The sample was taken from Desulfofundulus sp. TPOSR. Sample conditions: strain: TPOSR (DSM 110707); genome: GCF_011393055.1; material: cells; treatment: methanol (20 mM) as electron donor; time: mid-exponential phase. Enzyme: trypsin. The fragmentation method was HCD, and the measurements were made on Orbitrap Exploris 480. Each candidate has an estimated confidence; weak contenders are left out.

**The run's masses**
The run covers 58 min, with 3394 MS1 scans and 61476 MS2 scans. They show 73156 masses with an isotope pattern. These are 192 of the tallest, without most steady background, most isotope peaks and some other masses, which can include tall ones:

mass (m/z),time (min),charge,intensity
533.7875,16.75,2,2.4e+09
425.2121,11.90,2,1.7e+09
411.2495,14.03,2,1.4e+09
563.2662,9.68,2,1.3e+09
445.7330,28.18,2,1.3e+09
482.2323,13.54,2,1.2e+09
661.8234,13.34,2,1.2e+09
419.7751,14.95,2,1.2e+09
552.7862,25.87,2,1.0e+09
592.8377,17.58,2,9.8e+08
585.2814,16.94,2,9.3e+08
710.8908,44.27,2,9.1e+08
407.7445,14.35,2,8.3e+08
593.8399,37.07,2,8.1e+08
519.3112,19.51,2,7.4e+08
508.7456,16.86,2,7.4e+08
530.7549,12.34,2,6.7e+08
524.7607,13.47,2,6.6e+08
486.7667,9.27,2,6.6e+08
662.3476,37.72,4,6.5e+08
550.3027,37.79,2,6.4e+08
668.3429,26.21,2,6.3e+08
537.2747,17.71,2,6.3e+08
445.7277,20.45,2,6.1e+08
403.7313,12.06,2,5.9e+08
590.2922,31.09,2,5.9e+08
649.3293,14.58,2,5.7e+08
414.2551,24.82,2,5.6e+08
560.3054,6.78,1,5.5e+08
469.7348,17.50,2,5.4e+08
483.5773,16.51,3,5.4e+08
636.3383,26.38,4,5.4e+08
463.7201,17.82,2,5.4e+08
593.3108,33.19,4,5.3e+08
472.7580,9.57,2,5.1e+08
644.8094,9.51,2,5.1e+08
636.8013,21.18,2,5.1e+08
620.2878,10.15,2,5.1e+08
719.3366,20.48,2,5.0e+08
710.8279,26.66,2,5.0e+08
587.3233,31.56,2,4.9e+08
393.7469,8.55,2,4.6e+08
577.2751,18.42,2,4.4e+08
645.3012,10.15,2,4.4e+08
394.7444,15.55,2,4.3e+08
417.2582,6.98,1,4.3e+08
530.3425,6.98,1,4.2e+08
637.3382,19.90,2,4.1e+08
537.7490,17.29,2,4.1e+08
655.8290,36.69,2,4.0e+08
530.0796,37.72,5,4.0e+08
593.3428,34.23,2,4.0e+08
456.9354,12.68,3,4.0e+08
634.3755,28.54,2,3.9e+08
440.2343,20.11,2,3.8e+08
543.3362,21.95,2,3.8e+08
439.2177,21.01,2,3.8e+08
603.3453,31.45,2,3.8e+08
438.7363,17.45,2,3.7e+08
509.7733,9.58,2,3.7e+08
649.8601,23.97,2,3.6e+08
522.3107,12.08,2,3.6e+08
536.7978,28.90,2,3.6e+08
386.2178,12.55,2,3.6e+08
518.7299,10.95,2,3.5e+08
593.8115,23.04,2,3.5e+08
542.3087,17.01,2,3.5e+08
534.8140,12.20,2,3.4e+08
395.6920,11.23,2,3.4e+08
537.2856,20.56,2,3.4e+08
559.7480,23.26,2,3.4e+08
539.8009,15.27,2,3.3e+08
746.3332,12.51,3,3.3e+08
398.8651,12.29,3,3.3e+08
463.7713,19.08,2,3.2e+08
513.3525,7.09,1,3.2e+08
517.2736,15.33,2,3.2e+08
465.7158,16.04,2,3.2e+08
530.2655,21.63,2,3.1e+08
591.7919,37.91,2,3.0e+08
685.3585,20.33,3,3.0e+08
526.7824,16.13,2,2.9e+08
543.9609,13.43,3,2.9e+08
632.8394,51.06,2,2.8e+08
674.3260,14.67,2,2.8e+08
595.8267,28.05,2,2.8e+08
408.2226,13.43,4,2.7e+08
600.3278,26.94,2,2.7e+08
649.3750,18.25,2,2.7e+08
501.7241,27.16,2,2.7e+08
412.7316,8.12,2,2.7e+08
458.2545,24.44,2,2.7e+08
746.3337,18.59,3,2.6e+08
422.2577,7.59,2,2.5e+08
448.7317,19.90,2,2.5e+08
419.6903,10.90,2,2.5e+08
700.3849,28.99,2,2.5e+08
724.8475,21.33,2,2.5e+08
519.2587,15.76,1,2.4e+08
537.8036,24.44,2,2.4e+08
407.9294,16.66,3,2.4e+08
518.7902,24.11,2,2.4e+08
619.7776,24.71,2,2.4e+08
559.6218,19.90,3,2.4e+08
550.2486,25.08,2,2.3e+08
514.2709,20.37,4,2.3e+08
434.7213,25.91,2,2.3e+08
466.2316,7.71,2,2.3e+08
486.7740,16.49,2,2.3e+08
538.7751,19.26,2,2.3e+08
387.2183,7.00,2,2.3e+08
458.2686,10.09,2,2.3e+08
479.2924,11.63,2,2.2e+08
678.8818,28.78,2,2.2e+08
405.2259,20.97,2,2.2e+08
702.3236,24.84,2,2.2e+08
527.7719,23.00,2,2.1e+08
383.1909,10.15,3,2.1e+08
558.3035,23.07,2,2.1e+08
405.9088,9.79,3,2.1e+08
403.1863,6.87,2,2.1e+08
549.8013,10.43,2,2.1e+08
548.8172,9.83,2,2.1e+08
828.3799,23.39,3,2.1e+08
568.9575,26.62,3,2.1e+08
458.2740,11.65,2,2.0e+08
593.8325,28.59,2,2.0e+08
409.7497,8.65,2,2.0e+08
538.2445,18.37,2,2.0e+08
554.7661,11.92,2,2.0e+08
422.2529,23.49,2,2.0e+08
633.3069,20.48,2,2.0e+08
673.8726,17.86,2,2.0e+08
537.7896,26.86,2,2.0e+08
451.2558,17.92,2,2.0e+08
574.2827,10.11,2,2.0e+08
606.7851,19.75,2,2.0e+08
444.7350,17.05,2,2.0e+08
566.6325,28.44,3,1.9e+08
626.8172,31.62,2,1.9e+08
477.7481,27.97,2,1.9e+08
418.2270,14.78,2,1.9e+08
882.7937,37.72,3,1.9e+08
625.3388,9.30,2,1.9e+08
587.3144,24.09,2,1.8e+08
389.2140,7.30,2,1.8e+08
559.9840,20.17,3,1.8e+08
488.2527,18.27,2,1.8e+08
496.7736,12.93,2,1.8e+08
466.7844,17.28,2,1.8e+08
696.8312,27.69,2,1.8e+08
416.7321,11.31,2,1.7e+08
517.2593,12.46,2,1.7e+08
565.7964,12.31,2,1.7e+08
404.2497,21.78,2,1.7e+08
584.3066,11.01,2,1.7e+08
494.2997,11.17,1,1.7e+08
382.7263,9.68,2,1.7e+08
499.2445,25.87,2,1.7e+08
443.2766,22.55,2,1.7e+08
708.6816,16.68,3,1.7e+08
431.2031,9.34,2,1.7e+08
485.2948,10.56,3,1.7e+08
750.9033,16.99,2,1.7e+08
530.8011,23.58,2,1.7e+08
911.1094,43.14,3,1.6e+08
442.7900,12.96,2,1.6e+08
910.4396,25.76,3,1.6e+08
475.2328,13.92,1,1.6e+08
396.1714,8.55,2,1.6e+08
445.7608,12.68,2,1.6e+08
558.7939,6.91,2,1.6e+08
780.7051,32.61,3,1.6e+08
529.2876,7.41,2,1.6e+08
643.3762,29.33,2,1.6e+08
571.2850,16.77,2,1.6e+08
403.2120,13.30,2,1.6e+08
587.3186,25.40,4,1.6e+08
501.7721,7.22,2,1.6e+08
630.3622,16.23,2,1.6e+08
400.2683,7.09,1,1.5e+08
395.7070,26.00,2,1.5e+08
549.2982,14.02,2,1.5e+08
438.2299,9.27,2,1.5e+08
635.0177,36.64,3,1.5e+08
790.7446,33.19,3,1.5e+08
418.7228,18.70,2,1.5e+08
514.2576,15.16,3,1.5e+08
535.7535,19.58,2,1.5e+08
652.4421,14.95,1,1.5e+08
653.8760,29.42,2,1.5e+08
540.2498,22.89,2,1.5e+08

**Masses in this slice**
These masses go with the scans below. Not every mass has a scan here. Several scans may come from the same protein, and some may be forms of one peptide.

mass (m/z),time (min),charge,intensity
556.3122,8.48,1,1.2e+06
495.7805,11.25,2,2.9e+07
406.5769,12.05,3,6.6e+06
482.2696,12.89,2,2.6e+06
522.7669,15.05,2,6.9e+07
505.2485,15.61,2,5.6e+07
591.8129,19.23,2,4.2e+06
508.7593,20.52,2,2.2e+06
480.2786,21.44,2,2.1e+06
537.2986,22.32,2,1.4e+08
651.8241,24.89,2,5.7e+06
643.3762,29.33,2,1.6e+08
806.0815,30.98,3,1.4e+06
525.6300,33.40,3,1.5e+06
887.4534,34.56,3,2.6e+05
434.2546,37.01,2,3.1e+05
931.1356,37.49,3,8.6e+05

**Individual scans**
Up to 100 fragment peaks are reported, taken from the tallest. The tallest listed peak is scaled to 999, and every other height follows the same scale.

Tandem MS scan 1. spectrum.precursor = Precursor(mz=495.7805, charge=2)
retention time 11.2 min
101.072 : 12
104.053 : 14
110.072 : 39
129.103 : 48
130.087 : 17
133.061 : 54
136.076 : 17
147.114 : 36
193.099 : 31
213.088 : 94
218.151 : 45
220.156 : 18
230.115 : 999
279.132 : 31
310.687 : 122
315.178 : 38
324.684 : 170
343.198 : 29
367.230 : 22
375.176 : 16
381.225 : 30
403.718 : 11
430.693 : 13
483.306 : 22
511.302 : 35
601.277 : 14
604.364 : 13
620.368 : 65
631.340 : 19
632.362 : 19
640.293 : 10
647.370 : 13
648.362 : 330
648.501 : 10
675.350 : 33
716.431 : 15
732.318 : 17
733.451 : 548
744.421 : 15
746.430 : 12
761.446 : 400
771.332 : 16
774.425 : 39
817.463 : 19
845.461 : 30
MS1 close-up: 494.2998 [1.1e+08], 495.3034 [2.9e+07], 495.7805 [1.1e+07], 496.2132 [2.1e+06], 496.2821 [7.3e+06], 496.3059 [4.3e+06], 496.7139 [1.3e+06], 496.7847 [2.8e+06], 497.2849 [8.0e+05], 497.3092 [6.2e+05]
Call: GTRPVHIPN (prob. 99%)
Ion assignments:
110.072  imm(H)
133.061  y1
213.088  y2-NH3
230.115  y2
315.178  b3
324.684  b6++
343.198  y3
381.225  b7++
483.306  a5
511.302  b5
620.368  a6
631.340  b6-NH3
648.362  b6
733.451  a7
744.421  b7-NH3
761.446  b7

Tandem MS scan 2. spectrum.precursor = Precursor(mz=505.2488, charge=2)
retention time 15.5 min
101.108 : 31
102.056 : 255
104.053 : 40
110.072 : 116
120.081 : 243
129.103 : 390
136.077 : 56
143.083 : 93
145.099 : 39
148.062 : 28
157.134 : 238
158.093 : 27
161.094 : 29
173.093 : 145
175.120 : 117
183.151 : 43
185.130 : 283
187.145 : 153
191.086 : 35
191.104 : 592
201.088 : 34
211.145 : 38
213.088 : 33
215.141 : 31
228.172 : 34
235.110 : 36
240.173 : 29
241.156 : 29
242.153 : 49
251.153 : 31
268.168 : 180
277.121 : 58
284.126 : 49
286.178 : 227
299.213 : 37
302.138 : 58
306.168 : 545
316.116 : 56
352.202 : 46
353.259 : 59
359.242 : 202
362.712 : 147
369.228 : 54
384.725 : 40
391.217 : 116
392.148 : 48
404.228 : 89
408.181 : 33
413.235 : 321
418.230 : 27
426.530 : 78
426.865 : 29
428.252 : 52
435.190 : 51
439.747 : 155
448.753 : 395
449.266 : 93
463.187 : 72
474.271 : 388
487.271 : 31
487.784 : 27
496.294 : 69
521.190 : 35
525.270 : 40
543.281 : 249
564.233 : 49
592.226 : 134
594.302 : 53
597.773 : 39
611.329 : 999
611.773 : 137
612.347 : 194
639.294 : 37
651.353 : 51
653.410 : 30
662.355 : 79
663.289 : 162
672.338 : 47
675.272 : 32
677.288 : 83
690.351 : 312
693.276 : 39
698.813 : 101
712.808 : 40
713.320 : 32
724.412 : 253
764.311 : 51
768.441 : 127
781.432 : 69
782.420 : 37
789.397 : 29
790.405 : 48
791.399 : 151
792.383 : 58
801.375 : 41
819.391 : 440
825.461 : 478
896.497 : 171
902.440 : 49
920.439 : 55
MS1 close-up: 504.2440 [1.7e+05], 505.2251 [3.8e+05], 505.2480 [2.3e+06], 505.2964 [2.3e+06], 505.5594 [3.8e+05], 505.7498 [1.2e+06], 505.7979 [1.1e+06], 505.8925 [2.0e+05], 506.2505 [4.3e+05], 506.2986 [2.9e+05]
Call: KVAEDFETA (prob. 99%)
Ion assignments:
101.108  a1
102.056  imm(E)
120.081  imm(F)
173.093  y2-H2O
191.104  y2
211.145  b2-NH3
228.172  b2
299.213  b3
302.138  y3-H2O
316.116  int AED
392.148  int EDF
428.252  b4
463.187  int AEDF
521.190  int EDFE
525.270  b5-H2O
543.281  b5
564.233  y5-H2O
662.355  a6
672.338  b6-H2O
690.351  b6
693.276  y6-H2O
764.311  y7-H2O
791.399  a7
801.375  b7-H2O
819.391  b7
902.440  b8-H2O
920.439  b8

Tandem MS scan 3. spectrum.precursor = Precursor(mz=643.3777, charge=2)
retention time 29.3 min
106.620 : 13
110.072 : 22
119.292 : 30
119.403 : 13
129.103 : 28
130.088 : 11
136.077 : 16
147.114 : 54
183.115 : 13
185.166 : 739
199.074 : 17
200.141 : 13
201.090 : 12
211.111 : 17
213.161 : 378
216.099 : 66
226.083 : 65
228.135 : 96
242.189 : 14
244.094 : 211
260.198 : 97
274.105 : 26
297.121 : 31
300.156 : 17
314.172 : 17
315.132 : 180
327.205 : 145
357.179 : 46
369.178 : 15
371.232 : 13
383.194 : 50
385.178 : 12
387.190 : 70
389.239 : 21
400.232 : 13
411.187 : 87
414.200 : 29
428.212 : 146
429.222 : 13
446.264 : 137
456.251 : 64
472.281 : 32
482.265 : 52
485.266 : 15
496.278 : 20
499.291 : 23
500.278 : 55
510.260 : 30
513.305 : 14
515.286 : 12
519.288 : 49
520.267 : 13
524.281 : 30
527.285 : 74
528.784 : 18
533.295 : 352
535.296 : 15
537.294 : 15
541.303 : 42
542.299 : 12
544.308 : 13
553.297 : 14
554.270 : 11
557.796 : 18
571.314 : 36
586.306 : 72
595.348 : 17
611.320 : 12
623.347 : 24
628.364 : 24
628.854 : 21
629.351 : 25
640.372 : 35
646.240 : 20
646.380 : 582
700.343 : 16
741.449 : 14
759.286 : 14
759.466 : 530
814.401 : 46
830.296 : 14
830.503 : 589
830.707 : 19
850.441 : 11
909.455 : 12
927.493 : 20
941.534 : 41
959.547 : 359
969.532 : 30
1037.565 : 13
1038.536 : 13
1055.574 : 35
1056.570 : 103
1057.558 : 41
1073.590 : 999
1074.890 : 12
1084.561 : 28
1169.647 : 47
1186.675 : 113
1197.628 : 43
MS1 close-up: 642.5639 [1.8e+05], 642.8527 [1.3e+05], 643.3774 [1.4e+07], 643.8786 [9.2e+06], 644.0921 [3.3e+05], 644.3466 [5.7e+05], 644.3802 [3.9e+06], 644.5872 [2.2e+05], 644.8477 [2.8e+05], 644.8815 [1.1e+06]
Call: VLNEAILSGELK (prob. 99%)
Ion assignments:
129.103  y1-H2O
130.088  y1-NH3
147.114  y1
185.166  a2
200.141  int LN-CO
201.090  int EA
213.161  b2
216.099  int NE-CO
226.083  int NE-H2O
228.135  int LN
242.189  y2-H2O
244.094  int NE
260.198  y2
274.105  int SGE
297.121  int NEA-H2O
300.156  int GEL
314.172  int EAI
315.132  int NEA
327.205  b3
357.179  int LNE
371.232  y3-H2O
387.190  int LSGE
389.239  y3
446.264  y4
456.251  b4
499.291  a5
510.260  b5-NH3
515.286  y5-H2O
527.285  b5
528.784  y10-NH3++
533.295  y5
537.294  y10++
623.347  b6-NH3
628.364  y6-H2O
629.351  y6-NH3
640.372  b6
646.380  y6
741.449  y7-H2O
759.466  y7
830.503  y8
941.534  y9-H2O
959.547  y9
1055.574  y10-H2O
1056.570  y10-NH3
1073.590  y10
1169.647  y11-NH3
1186.675  y11

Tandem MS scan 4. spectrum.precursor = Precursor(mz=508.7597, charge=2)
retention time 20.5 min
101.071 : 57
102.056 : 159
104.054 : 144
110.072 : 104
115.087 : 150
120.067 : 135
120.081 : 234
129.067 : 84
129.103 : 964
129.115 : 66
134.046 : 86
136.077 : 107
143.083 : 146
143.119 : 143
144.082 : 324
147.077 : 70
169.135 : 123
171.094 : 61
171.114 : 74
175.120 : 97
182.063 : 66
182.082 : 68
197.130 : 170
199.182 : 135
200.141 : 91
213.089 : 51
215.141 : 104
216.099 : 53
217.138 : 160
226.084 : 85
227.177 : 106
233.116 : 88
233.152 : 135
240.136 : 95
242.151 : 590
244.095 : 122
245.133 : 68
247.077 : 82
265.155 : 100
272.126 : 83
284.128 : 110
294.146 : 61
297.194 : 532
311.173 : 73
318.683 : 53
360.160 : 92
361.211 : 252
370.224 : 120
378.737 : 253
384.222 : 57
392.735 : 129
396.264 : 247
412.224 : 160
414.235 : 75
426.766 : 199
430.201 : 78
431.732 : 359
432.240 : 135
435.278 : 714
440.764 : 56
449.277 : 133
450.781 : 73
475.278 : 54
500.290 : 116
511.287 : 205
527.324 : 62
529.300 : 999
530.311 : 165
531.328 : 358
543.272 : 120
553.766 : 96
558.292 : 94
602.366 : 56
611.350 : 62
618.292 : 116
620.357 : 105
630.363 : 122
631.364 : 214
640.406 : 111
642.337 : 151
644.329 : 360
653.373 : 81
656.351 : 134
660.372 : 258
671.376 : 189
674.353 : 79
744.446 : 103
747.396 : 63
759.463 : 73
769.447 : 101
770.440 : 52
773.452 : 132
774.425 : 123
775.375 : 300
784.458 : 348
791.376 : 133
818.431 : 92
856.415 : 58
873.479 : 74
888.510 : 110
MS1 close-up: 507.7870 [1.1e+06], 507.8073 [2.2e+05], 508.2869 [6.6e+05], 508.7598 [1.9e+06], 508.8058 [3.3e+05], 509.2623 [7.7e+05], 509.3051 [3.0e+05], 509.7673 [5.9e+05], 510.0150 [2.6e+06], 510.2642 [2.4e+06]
Call: AGLMDPAKVD (prob. 99%)
Ion assignments:
101.071  a2
104.054  imm(M)
129.067  b2
134.046  y1
233.116  y2
242.151  b3
265.155  y5++
284.128  int DPA
297.194  int PAK
360.160  int LMD
361.211  y3
396.264  int PAKV
412.224  int DPAK
414.235  y4-H2O
511.287  y5-H2O
529.300  y5
644.329  y6
775.375  y7

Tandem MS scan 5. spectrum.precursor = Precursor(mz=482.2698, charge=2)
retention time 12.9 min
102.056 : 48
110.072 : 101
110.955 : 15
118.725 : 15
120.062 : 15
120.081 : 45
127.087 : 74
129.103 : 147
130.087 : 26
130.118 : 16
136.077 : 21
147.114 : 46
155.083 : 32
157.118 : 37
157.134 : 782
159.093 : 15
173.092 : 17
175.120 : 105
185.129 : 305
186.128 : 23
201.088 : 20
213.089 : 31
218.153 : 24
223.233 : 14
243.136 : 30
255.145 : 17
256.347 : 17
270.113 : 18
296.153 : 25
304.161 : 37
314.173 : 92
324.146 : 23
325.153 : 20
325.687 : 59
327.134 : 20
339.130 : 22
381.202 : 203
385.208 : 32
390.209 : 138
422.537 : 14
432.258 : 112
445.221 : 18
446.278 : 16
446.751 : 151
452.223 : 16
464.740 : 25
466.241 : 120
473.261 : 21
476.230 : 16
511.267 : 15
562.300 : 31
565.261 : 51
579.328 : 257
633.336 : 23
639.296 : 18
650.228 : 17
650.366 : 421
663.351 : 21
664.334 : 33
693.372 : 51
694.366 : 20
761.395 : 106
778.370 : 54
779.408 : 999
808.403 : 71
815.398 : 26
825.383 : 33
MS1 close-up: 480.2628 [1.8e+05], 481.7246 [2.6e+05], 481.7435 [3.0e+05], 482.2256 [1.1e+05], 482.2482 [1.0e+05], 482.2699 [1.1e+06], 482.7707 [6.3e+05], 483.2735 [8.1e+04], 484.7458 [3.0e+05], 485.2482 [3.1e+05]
Call: AIEAFKER (prob. 99%)
Ion assignments:
102.056  imm(E)
120.081  imm(F)
157.134  a2
173.092  int EA-CO
175.120  y1
185.129  b2
201.088  int EA
243.136  int IE
304.161  y2
314.173  b3
325.687  y5++
381.202  y6-H2O++
385.208  b4
390.209  y6++
432.258  y3
446.751  y7++
473.261  precursor-H2O++
562.300  y4-NH3
579.328  y4
633.336  y5-NH3
650.366  y5
761.395  y6-H2O
779.408  y6

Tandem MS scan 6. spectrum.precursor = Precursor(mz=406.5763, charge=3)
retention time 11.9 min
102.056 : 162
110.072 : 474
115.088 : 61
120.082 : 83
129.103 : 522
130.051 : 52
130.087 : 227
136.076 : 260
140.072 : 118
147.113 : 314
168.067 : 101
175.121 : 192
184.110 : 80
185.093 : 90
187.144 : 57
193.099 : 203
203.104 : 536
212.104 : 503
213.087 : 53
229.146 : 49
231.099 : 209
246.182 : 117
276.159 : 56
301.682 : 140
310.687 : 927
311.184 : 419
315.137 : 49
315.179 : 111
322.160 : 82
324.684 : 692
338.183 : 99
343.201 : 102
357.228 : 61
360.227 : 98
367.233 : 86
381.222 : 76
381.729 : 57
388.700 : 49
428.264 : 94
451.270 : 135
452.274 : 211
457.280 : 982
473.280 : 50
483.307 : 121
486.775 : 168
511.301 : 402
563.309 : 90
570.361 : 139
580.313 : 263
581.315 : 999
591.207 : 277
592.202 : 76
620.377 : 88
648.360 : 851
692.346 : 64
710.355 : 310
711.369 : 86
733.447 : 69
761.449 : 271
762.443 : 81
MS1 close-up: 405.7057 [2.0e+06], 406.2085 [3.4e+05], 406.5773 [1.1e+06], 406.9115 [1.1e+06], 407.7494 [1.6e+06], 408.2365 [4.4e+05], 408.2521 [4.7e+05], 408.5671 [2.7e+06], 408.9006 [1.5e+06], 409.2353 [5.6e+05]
Against scan 1, the neutral mass is about 227.16 Da heavier. Shared peaks include scan 1's b3, b5, b6, b6++, b7 and b7++. Shifted by that mass: scan 1's y1 to 360.227 (y3 here), y2 to 457.280 (y4 here), y3 to 570.361 (y5 here).
Call: GTRPVHIPNVK (prob. 99%)
Ion assignments:
110.072  imm(H)
129.103  y1-H2O
130.087  y1-NH3
147.113  y1
229.146  y4++
246.182  y2
315.179  b3
324.684  b6++
343.201  y3-NH3
360.227  y3
381.222  b7++
452.274  y8++
457.280  y4
483.307  a5
486.775  b9++
511.301  b5
570.361  y5
648.360  b6
733.447  a7
761.449  b7

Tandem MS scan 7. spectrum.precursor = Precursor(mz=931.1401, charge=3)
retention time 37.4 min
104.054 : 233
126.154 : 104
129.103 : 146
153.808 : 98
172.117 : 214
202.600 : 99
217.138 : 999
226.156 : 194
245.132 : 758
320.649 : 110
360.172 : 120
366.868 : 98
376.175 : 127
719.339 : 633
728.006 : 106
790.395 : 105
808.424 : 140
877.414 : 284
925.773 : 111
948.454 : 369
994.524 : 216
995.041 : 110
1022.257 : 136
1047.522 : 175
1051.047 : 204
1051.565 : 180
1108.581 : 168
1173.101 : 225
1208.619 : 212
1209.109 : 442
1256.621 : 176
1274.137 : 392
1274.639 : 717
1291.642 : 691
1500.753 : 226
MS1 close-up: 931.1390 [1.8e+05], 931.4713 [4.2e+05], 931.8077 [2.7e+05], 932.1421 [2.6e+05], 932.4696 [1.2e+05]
Call: MLMAEDLGVDTPKVPFVASAPEAMSGK (prob. 90%)
Ion assignments:
104.054  imm(M)
129.103  y1-H2O
202.600  y4-H2O++
217.138  a2
226.156  int PK
245.132  b2
360.172  y7++
376.175  b3
719.339  y7
790.395  b15-H2O++
808.424  y16++
877.414  y9
948.454  y10
994.524  y20++
1047.522  y11
1051.047  y21++
1108.581  y22++
1173.101  y23++
1208.619  y24++
1274.137  y25++
1274.639  y13-NH3
1291.642  y13
1500.753  b14

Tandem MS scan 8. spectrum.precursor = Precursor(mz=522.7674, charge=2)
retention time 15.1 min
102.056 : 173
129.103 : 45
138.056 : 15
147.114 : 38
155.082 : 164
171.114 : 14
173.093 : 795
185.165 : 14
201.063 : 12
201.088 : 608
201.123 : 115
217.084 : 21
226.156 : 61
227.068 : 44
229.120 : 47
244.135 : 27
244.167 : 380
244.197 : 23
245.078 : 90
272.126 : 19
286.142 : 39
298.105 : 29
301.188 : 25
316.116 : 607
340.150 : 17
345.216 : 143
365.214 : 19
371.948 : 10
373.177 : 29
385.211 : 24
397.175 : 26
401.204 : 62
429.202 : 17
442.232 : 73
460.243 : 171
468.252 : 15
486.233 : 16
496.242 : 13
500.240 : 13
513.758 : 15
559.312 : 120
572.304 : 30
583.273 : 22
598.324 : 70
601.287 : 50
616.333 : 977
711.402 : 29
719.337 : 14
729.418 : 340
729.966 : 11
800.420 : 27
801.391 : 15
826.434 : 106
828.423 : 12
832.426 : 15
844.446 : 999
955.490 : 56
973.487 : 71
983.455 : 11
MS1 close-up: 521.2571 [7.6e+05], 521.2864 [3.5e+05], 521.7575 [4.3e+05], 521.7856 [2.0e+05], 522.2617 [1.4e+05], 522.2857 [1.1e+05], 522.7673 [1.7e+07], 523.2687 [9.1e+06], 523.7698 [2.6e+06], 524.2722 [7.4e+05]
Call: AEDLGVDTPK (prob. 99%)
Ion assignments:
102.056  imm(E)
129.103  y1-H2O
147.114  y1
171.114  int LG
173.093  a2
201.088  b2
201.123  int DL-CO
217.084  int DT
226.156  y2-H2O
227.068  int ED-H2O
229.120  int DL
244.167  y2
245.078  int ED
272.126  int GVD
286.142  int DLG
298.105  b3-H2O
316.116  b3
345.216  y3
365.214  y7++
373.177  int GVDT
385.211  int DLGV
401.204  a4
429.202  b4
442.232  y4-H2O
460.243  y4
513.758  precursor-H2O++
559.312  y5
598.324  y6-H2O
616.333  y6
711.402  y7-H2O
729.418  y7
826.434  y8-H2O
844.446  y8
973.487  y9

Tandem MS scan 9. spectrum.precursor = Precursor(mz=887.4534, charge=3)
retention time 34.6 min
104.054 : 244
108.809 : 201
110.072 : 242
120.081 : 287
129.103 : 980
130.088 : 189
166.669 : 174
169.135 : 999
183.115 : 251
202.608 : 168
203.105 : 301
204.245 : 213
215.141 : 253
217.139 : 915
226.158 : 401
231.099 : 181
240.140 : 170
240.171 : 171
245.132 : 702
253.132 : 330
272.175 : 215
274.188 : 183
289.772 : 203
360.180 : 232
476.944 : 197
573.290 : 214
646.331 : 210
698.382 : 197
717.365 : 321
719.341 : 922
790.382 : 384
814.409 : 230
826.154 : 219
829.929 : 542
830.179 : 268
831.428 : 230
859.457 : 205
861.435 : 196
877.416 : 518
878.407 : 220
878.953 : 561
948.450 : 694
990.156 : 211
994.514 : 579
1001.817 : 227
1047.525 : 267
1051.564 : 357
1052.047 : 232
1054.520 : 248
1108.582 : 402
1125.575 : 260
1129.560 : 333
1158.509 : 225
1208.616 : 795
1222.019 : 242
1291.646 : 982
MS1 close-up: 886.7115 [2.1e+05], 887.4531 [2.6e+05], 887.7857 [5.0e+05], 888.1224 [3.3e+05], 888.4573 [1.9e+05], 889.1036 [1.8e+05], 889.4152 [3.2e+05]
Relative to scan 7, the neutral mass is about 131.06 Da lighter. The peaks in common include that scan's y7++, y9, y10, y11, y13, y20++, y22++ and y24++.
Call: LMAEDLGVDTPKVPFVASAPEAMSGK (prob. 90%)
Ion assignments:
104.054  imm(M)
120.081  imm(F)
129.103  y1-H2O
130.088  y1-NH3
217.139  a2
226.158  int PK
245.132  b2
360.180  y7++
646.331  y13++
719.341  y7
790.382  y8
877.416  y9
948.450  y10
994.514  y20++
1047.525  y11
1108.582  y22++
1208.616  y24++
1291.646  y13

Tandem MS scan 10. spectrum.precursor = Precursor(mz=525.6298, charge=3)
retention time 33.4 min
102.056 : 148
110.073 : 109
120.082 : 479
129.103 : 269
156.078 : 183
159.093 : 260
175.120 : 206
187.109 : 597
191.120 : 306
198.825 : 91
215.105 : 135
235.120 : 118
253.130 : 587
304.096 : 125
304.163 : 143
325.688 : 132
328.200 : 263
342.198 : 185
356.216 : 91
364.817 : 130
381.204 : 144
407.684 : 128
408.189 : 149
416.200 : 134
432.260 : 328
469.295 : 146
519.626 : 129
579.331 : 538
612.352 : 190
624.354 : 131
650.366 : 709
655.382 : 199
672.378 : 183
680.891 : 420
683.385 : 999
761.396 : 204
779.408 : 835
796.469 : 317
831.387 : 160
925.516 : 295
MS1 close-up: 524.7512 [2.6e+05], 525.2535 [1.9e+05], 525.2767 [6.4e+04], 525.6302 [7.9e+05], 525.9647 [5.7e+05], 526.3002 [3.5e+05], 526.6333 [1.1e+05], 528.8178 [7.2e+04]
Compared with scan 5, this peptide measures about 611.34 Da heavier. Recurring here: that scan's y1, y2, y3, y4, y5, y5++ and y6. Moved by the same mass: scan 5's b2 to 796.469 (b7 here), b3 to 925.516 (b8 here).
Call: DVIRQAIEAFKER (prob. 99%)
Ion assignments:
102.056  imm(E)
120.082  imm(F)
175.120  y1
187.109  a2
215.105  b2
304.163  y2
325.688  y5++
342.198  b6++
381.204  y6-H2O++
432.260  y3
519.626  precursor-H2O+++
579.331  y4
612.352  b5
624.354  y10++
650.366  y5
672.378  y11-NH3++
680.891  y11++
683.385  b6
761.396  y6-H2O
779.408  y6
796.469  b7
925.516  b8

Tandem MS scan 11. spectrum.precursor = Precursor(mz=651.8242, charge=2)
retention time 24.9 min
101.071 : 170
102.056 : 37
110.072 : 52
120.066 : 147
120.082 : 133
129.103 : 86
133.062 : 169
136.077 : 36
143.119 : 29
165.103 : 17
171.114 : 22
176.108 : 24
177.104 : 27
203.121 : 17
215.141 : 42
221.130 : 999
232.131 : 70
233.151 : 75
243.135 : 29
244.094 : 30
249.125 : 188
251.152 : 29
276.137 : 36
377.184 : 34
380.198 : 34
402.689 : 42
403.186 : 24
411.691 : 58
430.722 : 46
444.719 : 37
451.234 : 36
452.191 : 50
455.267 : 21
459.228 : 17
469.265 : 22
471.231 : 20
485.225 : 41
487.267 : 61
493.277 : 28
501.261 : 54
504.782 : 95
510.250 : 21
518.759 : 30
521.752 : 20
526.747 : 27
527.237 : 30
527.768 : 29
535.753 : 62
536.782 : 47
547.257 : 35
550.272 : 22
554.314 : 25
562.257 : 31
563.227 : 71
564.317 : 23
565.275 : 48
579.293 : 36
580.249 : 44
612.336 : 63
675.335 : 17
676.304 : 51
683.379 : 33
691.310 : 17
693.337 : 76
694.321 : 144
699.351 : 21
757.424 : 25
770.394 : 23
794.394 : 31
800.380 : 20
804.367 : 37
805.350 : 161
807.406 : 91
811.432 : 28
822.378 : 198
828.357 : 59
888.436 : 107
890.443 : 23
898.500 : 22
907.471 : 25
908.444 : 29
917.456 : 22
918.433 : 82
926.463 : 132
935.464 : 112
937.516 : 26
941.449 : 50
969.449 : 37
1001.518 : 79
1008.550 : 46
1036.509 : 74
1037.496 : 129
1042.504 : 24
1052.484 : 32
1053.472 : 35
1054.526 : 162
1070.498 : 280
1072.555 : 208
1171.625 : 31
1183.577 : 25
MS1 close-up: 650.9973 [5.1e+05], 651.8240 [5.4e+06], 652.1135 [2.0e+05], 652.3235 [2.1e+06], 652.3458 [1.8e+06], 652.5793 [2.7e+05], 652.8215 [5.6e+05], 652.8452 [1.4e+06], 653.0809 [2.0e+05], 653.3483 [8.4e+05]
Call: TFQDQAHLEIT (prob. 99%)
Ion assignments:
101.071  imm(Q)
102.056  y1-H2O
110.072  imm(H)
120.066  y1
120.082  imm(F)
215.141  y2-H2O
221.130  a2
233.151  y2
243.135  int LE
244.094  int QD
249.125  b2
251.152  int HL
276.137  int FQ
377.184  b3
380.198  int HLE
451.234  int AHLE
452.191  int DQAH
471.231  b8++
493.277  int HLEI
518.759  y9-H2O++
526.747  b9-H2O++
527.237  b9-NH3++
527.768  y9++
535.753  b9++
612.336  y5
683.379  y6
691.310  b6
811.432  y7
828.357  b7
908.444  y8-H2O
926.463  y8
941.449  b8
1036.509  y9-H2O
1037.496  y9-NH3
1042.504  a9
1052.484  b9-H2O
1053.472  b9-NH3
1054.526  y9
1070.498  b9
1183.577  b10

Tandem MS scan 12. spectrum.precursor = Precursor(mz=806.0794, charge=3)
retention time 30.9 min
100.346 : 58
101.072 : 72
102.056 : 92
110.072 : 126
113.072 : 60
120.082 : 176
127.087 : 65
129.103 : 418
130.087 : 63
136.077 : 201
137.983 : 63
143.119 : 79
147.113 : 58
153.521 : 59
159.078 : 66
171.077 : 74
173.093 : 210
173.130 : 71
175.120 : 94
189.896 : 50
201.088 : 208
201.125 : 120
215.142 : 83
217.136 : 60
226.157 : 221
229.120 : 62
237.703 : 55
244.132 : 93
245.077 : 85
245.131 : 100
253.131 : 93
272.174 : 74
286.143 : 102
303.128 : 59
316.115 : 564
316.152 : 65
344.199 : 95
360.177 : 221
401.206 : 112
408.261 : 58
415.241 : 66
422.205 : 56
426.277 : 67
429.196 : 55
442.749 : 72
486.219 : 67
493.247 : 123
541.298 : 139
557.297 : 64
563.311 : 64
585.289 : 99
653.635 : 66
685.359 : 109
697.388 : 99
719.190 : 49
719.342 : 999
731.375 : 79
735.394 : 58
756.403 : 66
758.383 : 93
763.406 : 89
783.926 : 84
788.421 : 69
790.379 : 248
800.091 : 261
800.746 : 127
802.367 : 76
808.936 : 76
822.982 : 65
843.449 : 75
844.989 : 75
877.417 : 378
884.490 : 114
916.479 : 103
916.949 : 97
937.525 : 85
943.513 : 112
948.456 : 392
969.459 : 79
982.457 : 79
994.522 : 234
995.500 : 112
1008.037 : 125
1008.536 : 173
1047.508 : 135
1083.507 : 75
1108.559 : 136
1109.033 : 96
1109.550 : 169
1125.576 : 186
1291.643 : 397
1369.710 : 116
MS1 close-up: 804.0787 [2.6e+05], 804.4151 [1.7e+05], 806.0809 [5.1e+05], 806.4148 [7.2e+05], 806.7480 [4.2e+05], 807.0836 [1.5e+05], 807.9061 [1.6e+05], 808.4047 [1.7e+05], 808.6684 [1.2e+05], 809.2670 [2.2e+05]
Against scan 9, the neutral mass is about 244.12 Da lighter. Shared peaks include that scan's y7++, y8, y9, y10, y11, y13, y20++ and y22++.
Call: AEDLGVDTPKVPFVASAPEAMSGK (prob. 99%)
Ion assignments:
102.056  imm(E)
120.082  imm(F)
129.103  y1-H2O
130.087  y1-NH3
147.113  y1
159.078  int AS
173.093  a2
201.088  b2
201.125  int DL-CO
217.136  int PF-CO
226.157  int PK
229.120  int DL
245.077  int ED
245.131  int PF
286.143  int DLG
303.128  y6-NH3++
316.115  b3
316.152  int VDT
344.199  int VPF
360.177  y7++
401.206  a4
422.205  y4
429.196  b4
486.219  b5
493.247  y5
557.297  a6
585.289  b6
685.359  b13++
719.342  y7
790.379  y8
877.417  y9
916.479  y18++
948.456  y10
994.522  y20++
1047.508  y11
1108.559  y22++
1125.576  b11
1291.643  y13
1369.710  b13

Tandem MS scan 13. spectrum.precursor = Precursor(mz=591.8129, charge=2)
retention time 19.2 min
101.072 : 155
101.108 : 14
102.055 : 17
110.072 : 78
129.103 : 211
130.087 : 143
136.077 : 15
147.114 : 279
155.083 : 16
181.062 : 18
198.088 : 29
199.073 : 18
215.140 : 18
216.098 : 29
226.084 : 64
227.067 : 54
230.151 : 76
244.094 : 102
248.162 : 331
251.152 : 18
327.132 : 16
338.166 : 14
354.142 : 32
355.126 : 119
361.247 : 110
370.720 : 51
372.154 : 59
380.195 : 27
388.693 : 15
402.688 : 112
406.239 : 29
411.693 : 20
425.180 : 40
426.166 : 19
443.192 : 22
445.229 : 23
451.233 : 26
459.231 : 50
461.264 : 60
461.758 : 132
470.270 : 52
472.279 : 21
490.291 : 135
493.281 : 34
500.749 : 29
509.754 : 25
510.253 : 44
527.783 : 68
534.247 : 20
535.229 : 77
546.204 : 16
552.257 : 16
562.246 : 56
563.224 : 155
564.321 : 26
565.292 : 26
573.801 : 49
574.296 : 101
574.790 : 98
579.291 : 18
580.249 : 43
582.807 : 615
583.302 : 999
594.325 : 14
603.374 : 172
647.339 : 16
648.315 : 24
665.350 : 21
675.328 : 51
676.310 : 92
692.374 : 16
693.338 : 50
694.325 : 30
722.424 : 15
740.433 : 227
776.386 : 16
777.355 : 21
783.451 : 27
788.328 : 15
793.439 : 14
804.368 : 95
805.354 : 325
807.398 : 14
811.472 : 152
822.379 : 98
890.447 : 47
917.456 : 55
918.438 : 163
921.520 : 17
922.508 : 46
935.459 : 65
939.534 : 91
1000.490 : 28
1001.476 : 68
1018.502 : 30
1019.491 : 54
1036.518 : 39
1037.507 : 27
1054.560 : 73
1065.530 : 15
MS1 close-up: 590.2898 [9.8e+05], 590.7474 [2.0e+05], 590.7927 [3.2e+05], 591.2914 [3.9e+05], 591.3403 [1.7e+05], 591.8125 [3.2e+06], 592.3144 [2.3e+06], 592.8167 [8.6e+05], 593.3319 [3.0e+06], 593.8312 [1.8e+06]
Call: QDQAHLEITK (prob. 99%)
Ion assignments:
101.072  a1
101.108  imm(K)
102.055  imm(E)
110.072  imm(H)
129.103  y1-H2O
130.087  y1-NH3
147.114  y1
215.140  int IT
216.098  a2
226.084  b2-H2O
227.067  b2-NH3
230.151  y2-H2O
244.094  b2
248.162  y2
251.152  int HL
338.166  b6-H2O++
354.142  b3-H2O
355.126  b3-NH3
361.247  y3
370.720  y6++
372.154  b3
380.195  int HLE
402.688  b7-H2O++
406.239  y7++
411.693  b7++
425.180  b4-H2O
426.166  b4-NH3
443.192  b4
451.233  int AHLE
459.231  b8-H2O++
461.264  y8-H2O++
461.758  y8-NH3++
470.270  y8++
472.279  y4-H2O
490.291  y4
493.281  int HLEI
509.754  b9-H2O++
527.783  y9++
552.257  a5
563.224  b5-NH3
580.249  b5
582.807  precursor-H2O++
583.302  precursor-NH3++
603.374  y5
675.328  b6-H2O
676.310  b6-NH3
693.338  b6
722.424  y6-H2O
740.433  y6
804.368  b7-H2O
805.354  b7-NH3
811.472  y7
822.379  b7
917.456  b8-H2O
918.438  b8-NH3
921.520  y8-H2O
922.508  y8-NH3
935.459  b8
939.534  y8
1018.502  b9-H2O
1019.491  b9-NH3
1036.518  b9
1054.560  y9

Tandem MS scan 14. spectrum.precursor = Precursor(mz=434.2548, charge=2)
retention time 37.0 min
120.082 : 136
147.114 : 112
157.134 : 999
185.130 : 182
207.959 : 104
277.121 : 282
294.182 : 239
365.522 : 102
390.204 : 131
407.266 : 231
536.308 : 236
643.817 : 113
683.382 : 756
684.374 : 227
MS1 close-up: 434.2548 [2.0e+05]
Call: AIFELFK (prob. 99%)
Ion assignments:
120.082  imm(F)
147.114  y1
157.134  a2
185.130  b2
277.121  int FE
294.182  y2
390.204  int IFE
407.266  y3
536.308  y4
683.382  y5

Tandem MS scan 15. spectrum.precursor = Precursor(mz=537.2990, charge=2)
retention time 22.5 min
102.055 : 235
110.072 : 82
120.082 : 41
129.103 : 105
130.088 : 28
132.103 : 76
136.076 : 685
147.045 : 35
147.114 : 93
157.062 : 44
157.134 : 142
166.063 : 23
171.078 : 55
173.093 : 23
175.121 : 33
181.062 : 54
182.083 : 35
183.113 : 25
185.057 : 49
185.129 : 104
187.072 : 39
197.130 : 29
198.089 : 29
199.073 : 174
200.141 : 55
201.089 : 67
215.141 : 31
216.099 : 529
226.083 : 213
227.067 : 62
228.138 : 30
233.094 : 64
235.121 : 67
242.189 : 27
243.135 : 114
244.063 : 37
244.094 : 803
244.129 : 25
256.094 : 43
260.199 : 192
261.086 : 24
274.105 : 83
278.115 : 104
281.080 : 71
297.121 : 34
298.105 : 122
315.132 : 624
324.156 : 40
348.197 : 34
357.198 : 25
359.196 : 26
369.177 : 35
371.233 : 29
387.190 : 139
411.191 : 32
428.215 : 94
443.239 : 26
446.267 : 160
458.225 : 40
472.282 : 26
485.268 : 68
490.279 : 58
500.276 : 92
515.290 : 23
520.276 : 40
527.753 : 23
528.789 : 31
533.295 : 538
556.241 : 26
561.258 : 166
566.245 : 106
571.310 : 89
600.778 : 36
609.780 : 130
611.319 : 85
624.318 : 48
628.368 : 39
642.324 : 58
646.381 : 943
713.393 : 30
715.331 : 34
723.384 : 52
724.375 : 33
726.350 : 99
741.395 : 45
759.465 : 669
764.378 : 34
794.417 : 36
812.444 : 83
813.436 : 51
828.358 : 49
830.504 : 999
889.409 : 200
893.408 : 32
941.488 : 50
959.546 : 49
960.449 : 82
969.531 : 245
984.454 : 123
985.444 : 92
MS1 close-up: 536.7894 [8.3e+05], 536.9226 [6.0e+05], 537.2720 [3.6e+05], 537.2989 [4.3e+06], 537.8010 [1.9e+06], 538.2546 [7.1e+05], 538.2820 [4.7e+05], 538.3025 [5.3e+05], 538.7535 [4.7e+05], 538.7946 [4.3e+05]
Against scan 3, this peptide measures about 212.16 Da lighter. Shared peaks include scan 3's y1, y2, y4, y5, y6, y7, y8 and y9. Shifted by that mass: scan 3's b4 to 244.094 (b2 here), b5 to 315.132 (b3 here), b6 to 428.215 (b4 here).
Call: NEAILSGELK (prob. 99%)
Ion assignments:
102.055  imm(E)
129.103  y1-H2O
130.088  y1-NH3
147.114  y1
157.134  int AI-CO
173.093  int EA-CO
185.129  int AI
187.072  int GE
201.089  int EA
215.141  int EL-CO
216.099  a2
226.083  b2-H2O
227.067  b2-NH3
242.189  y2-H2O
243.135  int EL
244.094  b2
256.094  int SGE-H2O
260.199  y2
274.105  int SGE
297.121  b3-H2O
298.105  b3-NH3
315.132  b3
371.233  y3-H2O
387.190  int LSGE
411.191  b4-NH3
428.215  b4
446.267  y4
515.290  y5-H2O
528.789  precursor-NH3++
533.295  y5
628.368  y6-H2O
646.381  y6
759.465  y7
830.504  y8
959.546  y9

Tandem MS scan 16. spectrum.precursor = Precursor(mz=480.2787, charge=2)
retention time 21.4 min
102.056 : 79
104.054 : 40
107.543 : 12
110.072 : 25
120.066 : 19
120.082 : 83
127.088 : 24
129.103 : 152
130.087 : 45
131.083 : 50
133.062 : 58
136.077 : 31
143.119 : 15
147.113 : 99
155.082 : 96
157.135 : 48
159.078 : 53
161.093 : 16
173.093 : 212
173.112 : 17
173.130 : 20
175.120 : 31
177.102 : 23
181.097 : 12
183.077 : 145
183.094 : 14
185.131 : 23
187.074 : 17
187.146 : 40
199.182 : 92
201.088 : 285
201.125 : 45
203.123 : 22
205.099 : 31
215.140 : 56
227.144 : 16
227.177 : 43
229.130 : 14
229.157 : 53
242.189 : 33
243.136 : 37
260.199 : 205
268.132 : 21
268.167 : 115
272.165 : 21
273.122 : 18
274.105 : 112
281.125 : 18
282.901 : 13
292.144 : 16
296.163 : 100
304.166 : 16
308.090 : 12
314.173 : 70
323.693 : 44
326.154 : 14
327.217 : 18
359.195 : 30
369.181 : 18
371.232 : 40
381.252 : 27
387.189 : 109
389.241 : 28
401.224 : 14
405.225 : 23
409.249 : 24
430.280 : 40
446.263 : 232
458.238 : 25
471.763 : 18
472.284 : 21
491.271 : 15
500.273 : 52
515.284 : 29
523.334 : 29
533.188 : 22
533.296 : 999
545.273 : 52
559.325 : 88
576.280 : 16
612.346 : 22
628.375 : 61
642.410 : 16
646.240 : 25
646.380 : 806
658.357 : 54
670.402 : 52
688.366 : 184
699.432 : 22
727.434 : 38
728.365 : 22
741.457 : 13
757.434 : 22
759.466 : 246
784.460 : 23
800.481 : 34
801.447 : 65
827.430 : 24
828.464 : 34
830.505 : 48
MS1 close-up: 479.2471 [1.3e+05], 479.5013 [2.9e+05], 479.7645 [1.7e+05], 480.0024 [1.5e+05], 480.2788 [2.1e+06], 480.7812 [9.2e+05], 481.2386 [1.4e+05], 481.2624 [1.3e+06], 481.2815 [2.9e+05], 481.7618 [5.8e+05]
Relative to scan 15, the neutral mass is about 114.04 Da lighter. Recurring here: that scan's y1, y2, y4, y5, y6, y7 and y8. Shifted by that mass: scan 15's b3 to 201.088 (b2 here), b4 to 314.173 (b3 here).
Call: EAILSGELK (prob. 99%)
Ion assignments:
102.056  a1
129.103  y1-H2O
130.087  y1-NH3
147.113  y1
157.135  int AI-CO
159.078  int GE-CO
173.093  a2
173.130  int LS-CO
183.077  b2-H2O
185.131  int AI
187.074  int GE
199.182  int IL-CO
201.088  b2
201.125  int LS
215.140  int EL-CO
227.177  int IL
242.189  y2-H2O
243.136  int EL
260.199  y2
274.105  int SGE
296.163  b3-H2O
314.173  b3
323.693  y6++
371.232  y3-H2O
387.189  int LSGE
389.241  y3
409.249  b4-H2O
446.263  y4
471.763  precursor-NH3++
515.284  y5-H2O
533.296  y5
628.375  y6-H2O
646.380  y6
741.457  y7-H2O
759.466  y7
830.505  y8

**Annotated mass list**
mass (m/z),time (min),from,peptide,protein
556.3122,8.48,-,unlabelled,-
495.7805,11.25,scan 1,GTRPVHIPN,Carbon monoxide dehydrogenase (A0A1M6DNC7)
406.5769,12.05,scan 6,GTRPVHIPNVK,Carbon monoxide dehydrogenase (A0A1M6DNC7)
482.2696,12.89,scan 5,AIEAFKER,Carbon monoxide dehydrogenase (A0A1M6DNC7)
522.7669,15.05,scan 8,AEDLGVDTPK,Carbon monoxide dehydrogenase (A0A1M6DNC7)
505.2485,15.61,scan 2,KVAEDFETA,Carbon monoxide dehydrogenase (A0A1M6DNC7)
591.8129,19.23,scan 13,QDQAHLEITK,Carbon monoxide dehydrogenase (A0A1M6DNC7)
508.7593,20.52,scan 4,AGLMDPAKVD,Carbon monoxide dehydrogenase (A0A1M6DNC7)
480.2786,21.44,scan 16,EAILSGELK,Carbon monoxide dehydrogenase (A0A1M6DNC7)
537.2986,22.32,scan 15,NEAILSGELK,Carbon monoxide dehydrogenase (A0A1M6DNC7)
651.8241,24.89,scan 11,TFQDQAHLEIT,Carbon monoxide dehydrogenase (A0A1M6DNC7)
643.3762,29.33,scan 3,VLNEAILSGELK,Carbon monoxide dehydrogenase (A0A1M6DNC7)
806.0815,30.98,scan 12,AEDLGVDTPKVPFVASAPEAMSGK,Carbon monoxide dehydrogenase (A0A1M6DNC7)
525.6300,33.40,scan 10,DVIRQAIEAFKER,Carbon monoxide dehydrogenase (A0A1M6DNC7)
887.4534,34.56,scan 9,LMAEDLGVDTPKVPFVASAPEAMSGK,Carbon monoxide dehydrogenase (A0A1M6DNC7)
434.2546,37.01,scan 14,AIFELFK,Carbon monoxide dehydrogenase (A0A1M6DNC7)
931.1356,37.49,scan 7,MLMAEDLGVDTPKVPFVASAPEAMSGK,Carbon monoxide dehydrogenase (A0A1M6DNC7)

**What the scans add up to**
- Scans 1, 2, 3, 4, 5, 6, 7, 8, 9, 10, 11, 12, 13, 14, 15 and 16: 16 peptides of Carbon monoxide dehydrogenase (SAMN02745219_00981, A0A1M6DNC7, Desulfofundulus thermosubterraneus). These scans cover residues 400-423, 434-440, 450-461, 474-485, 507-516, 560-586 and 660-668 of its 673 residues.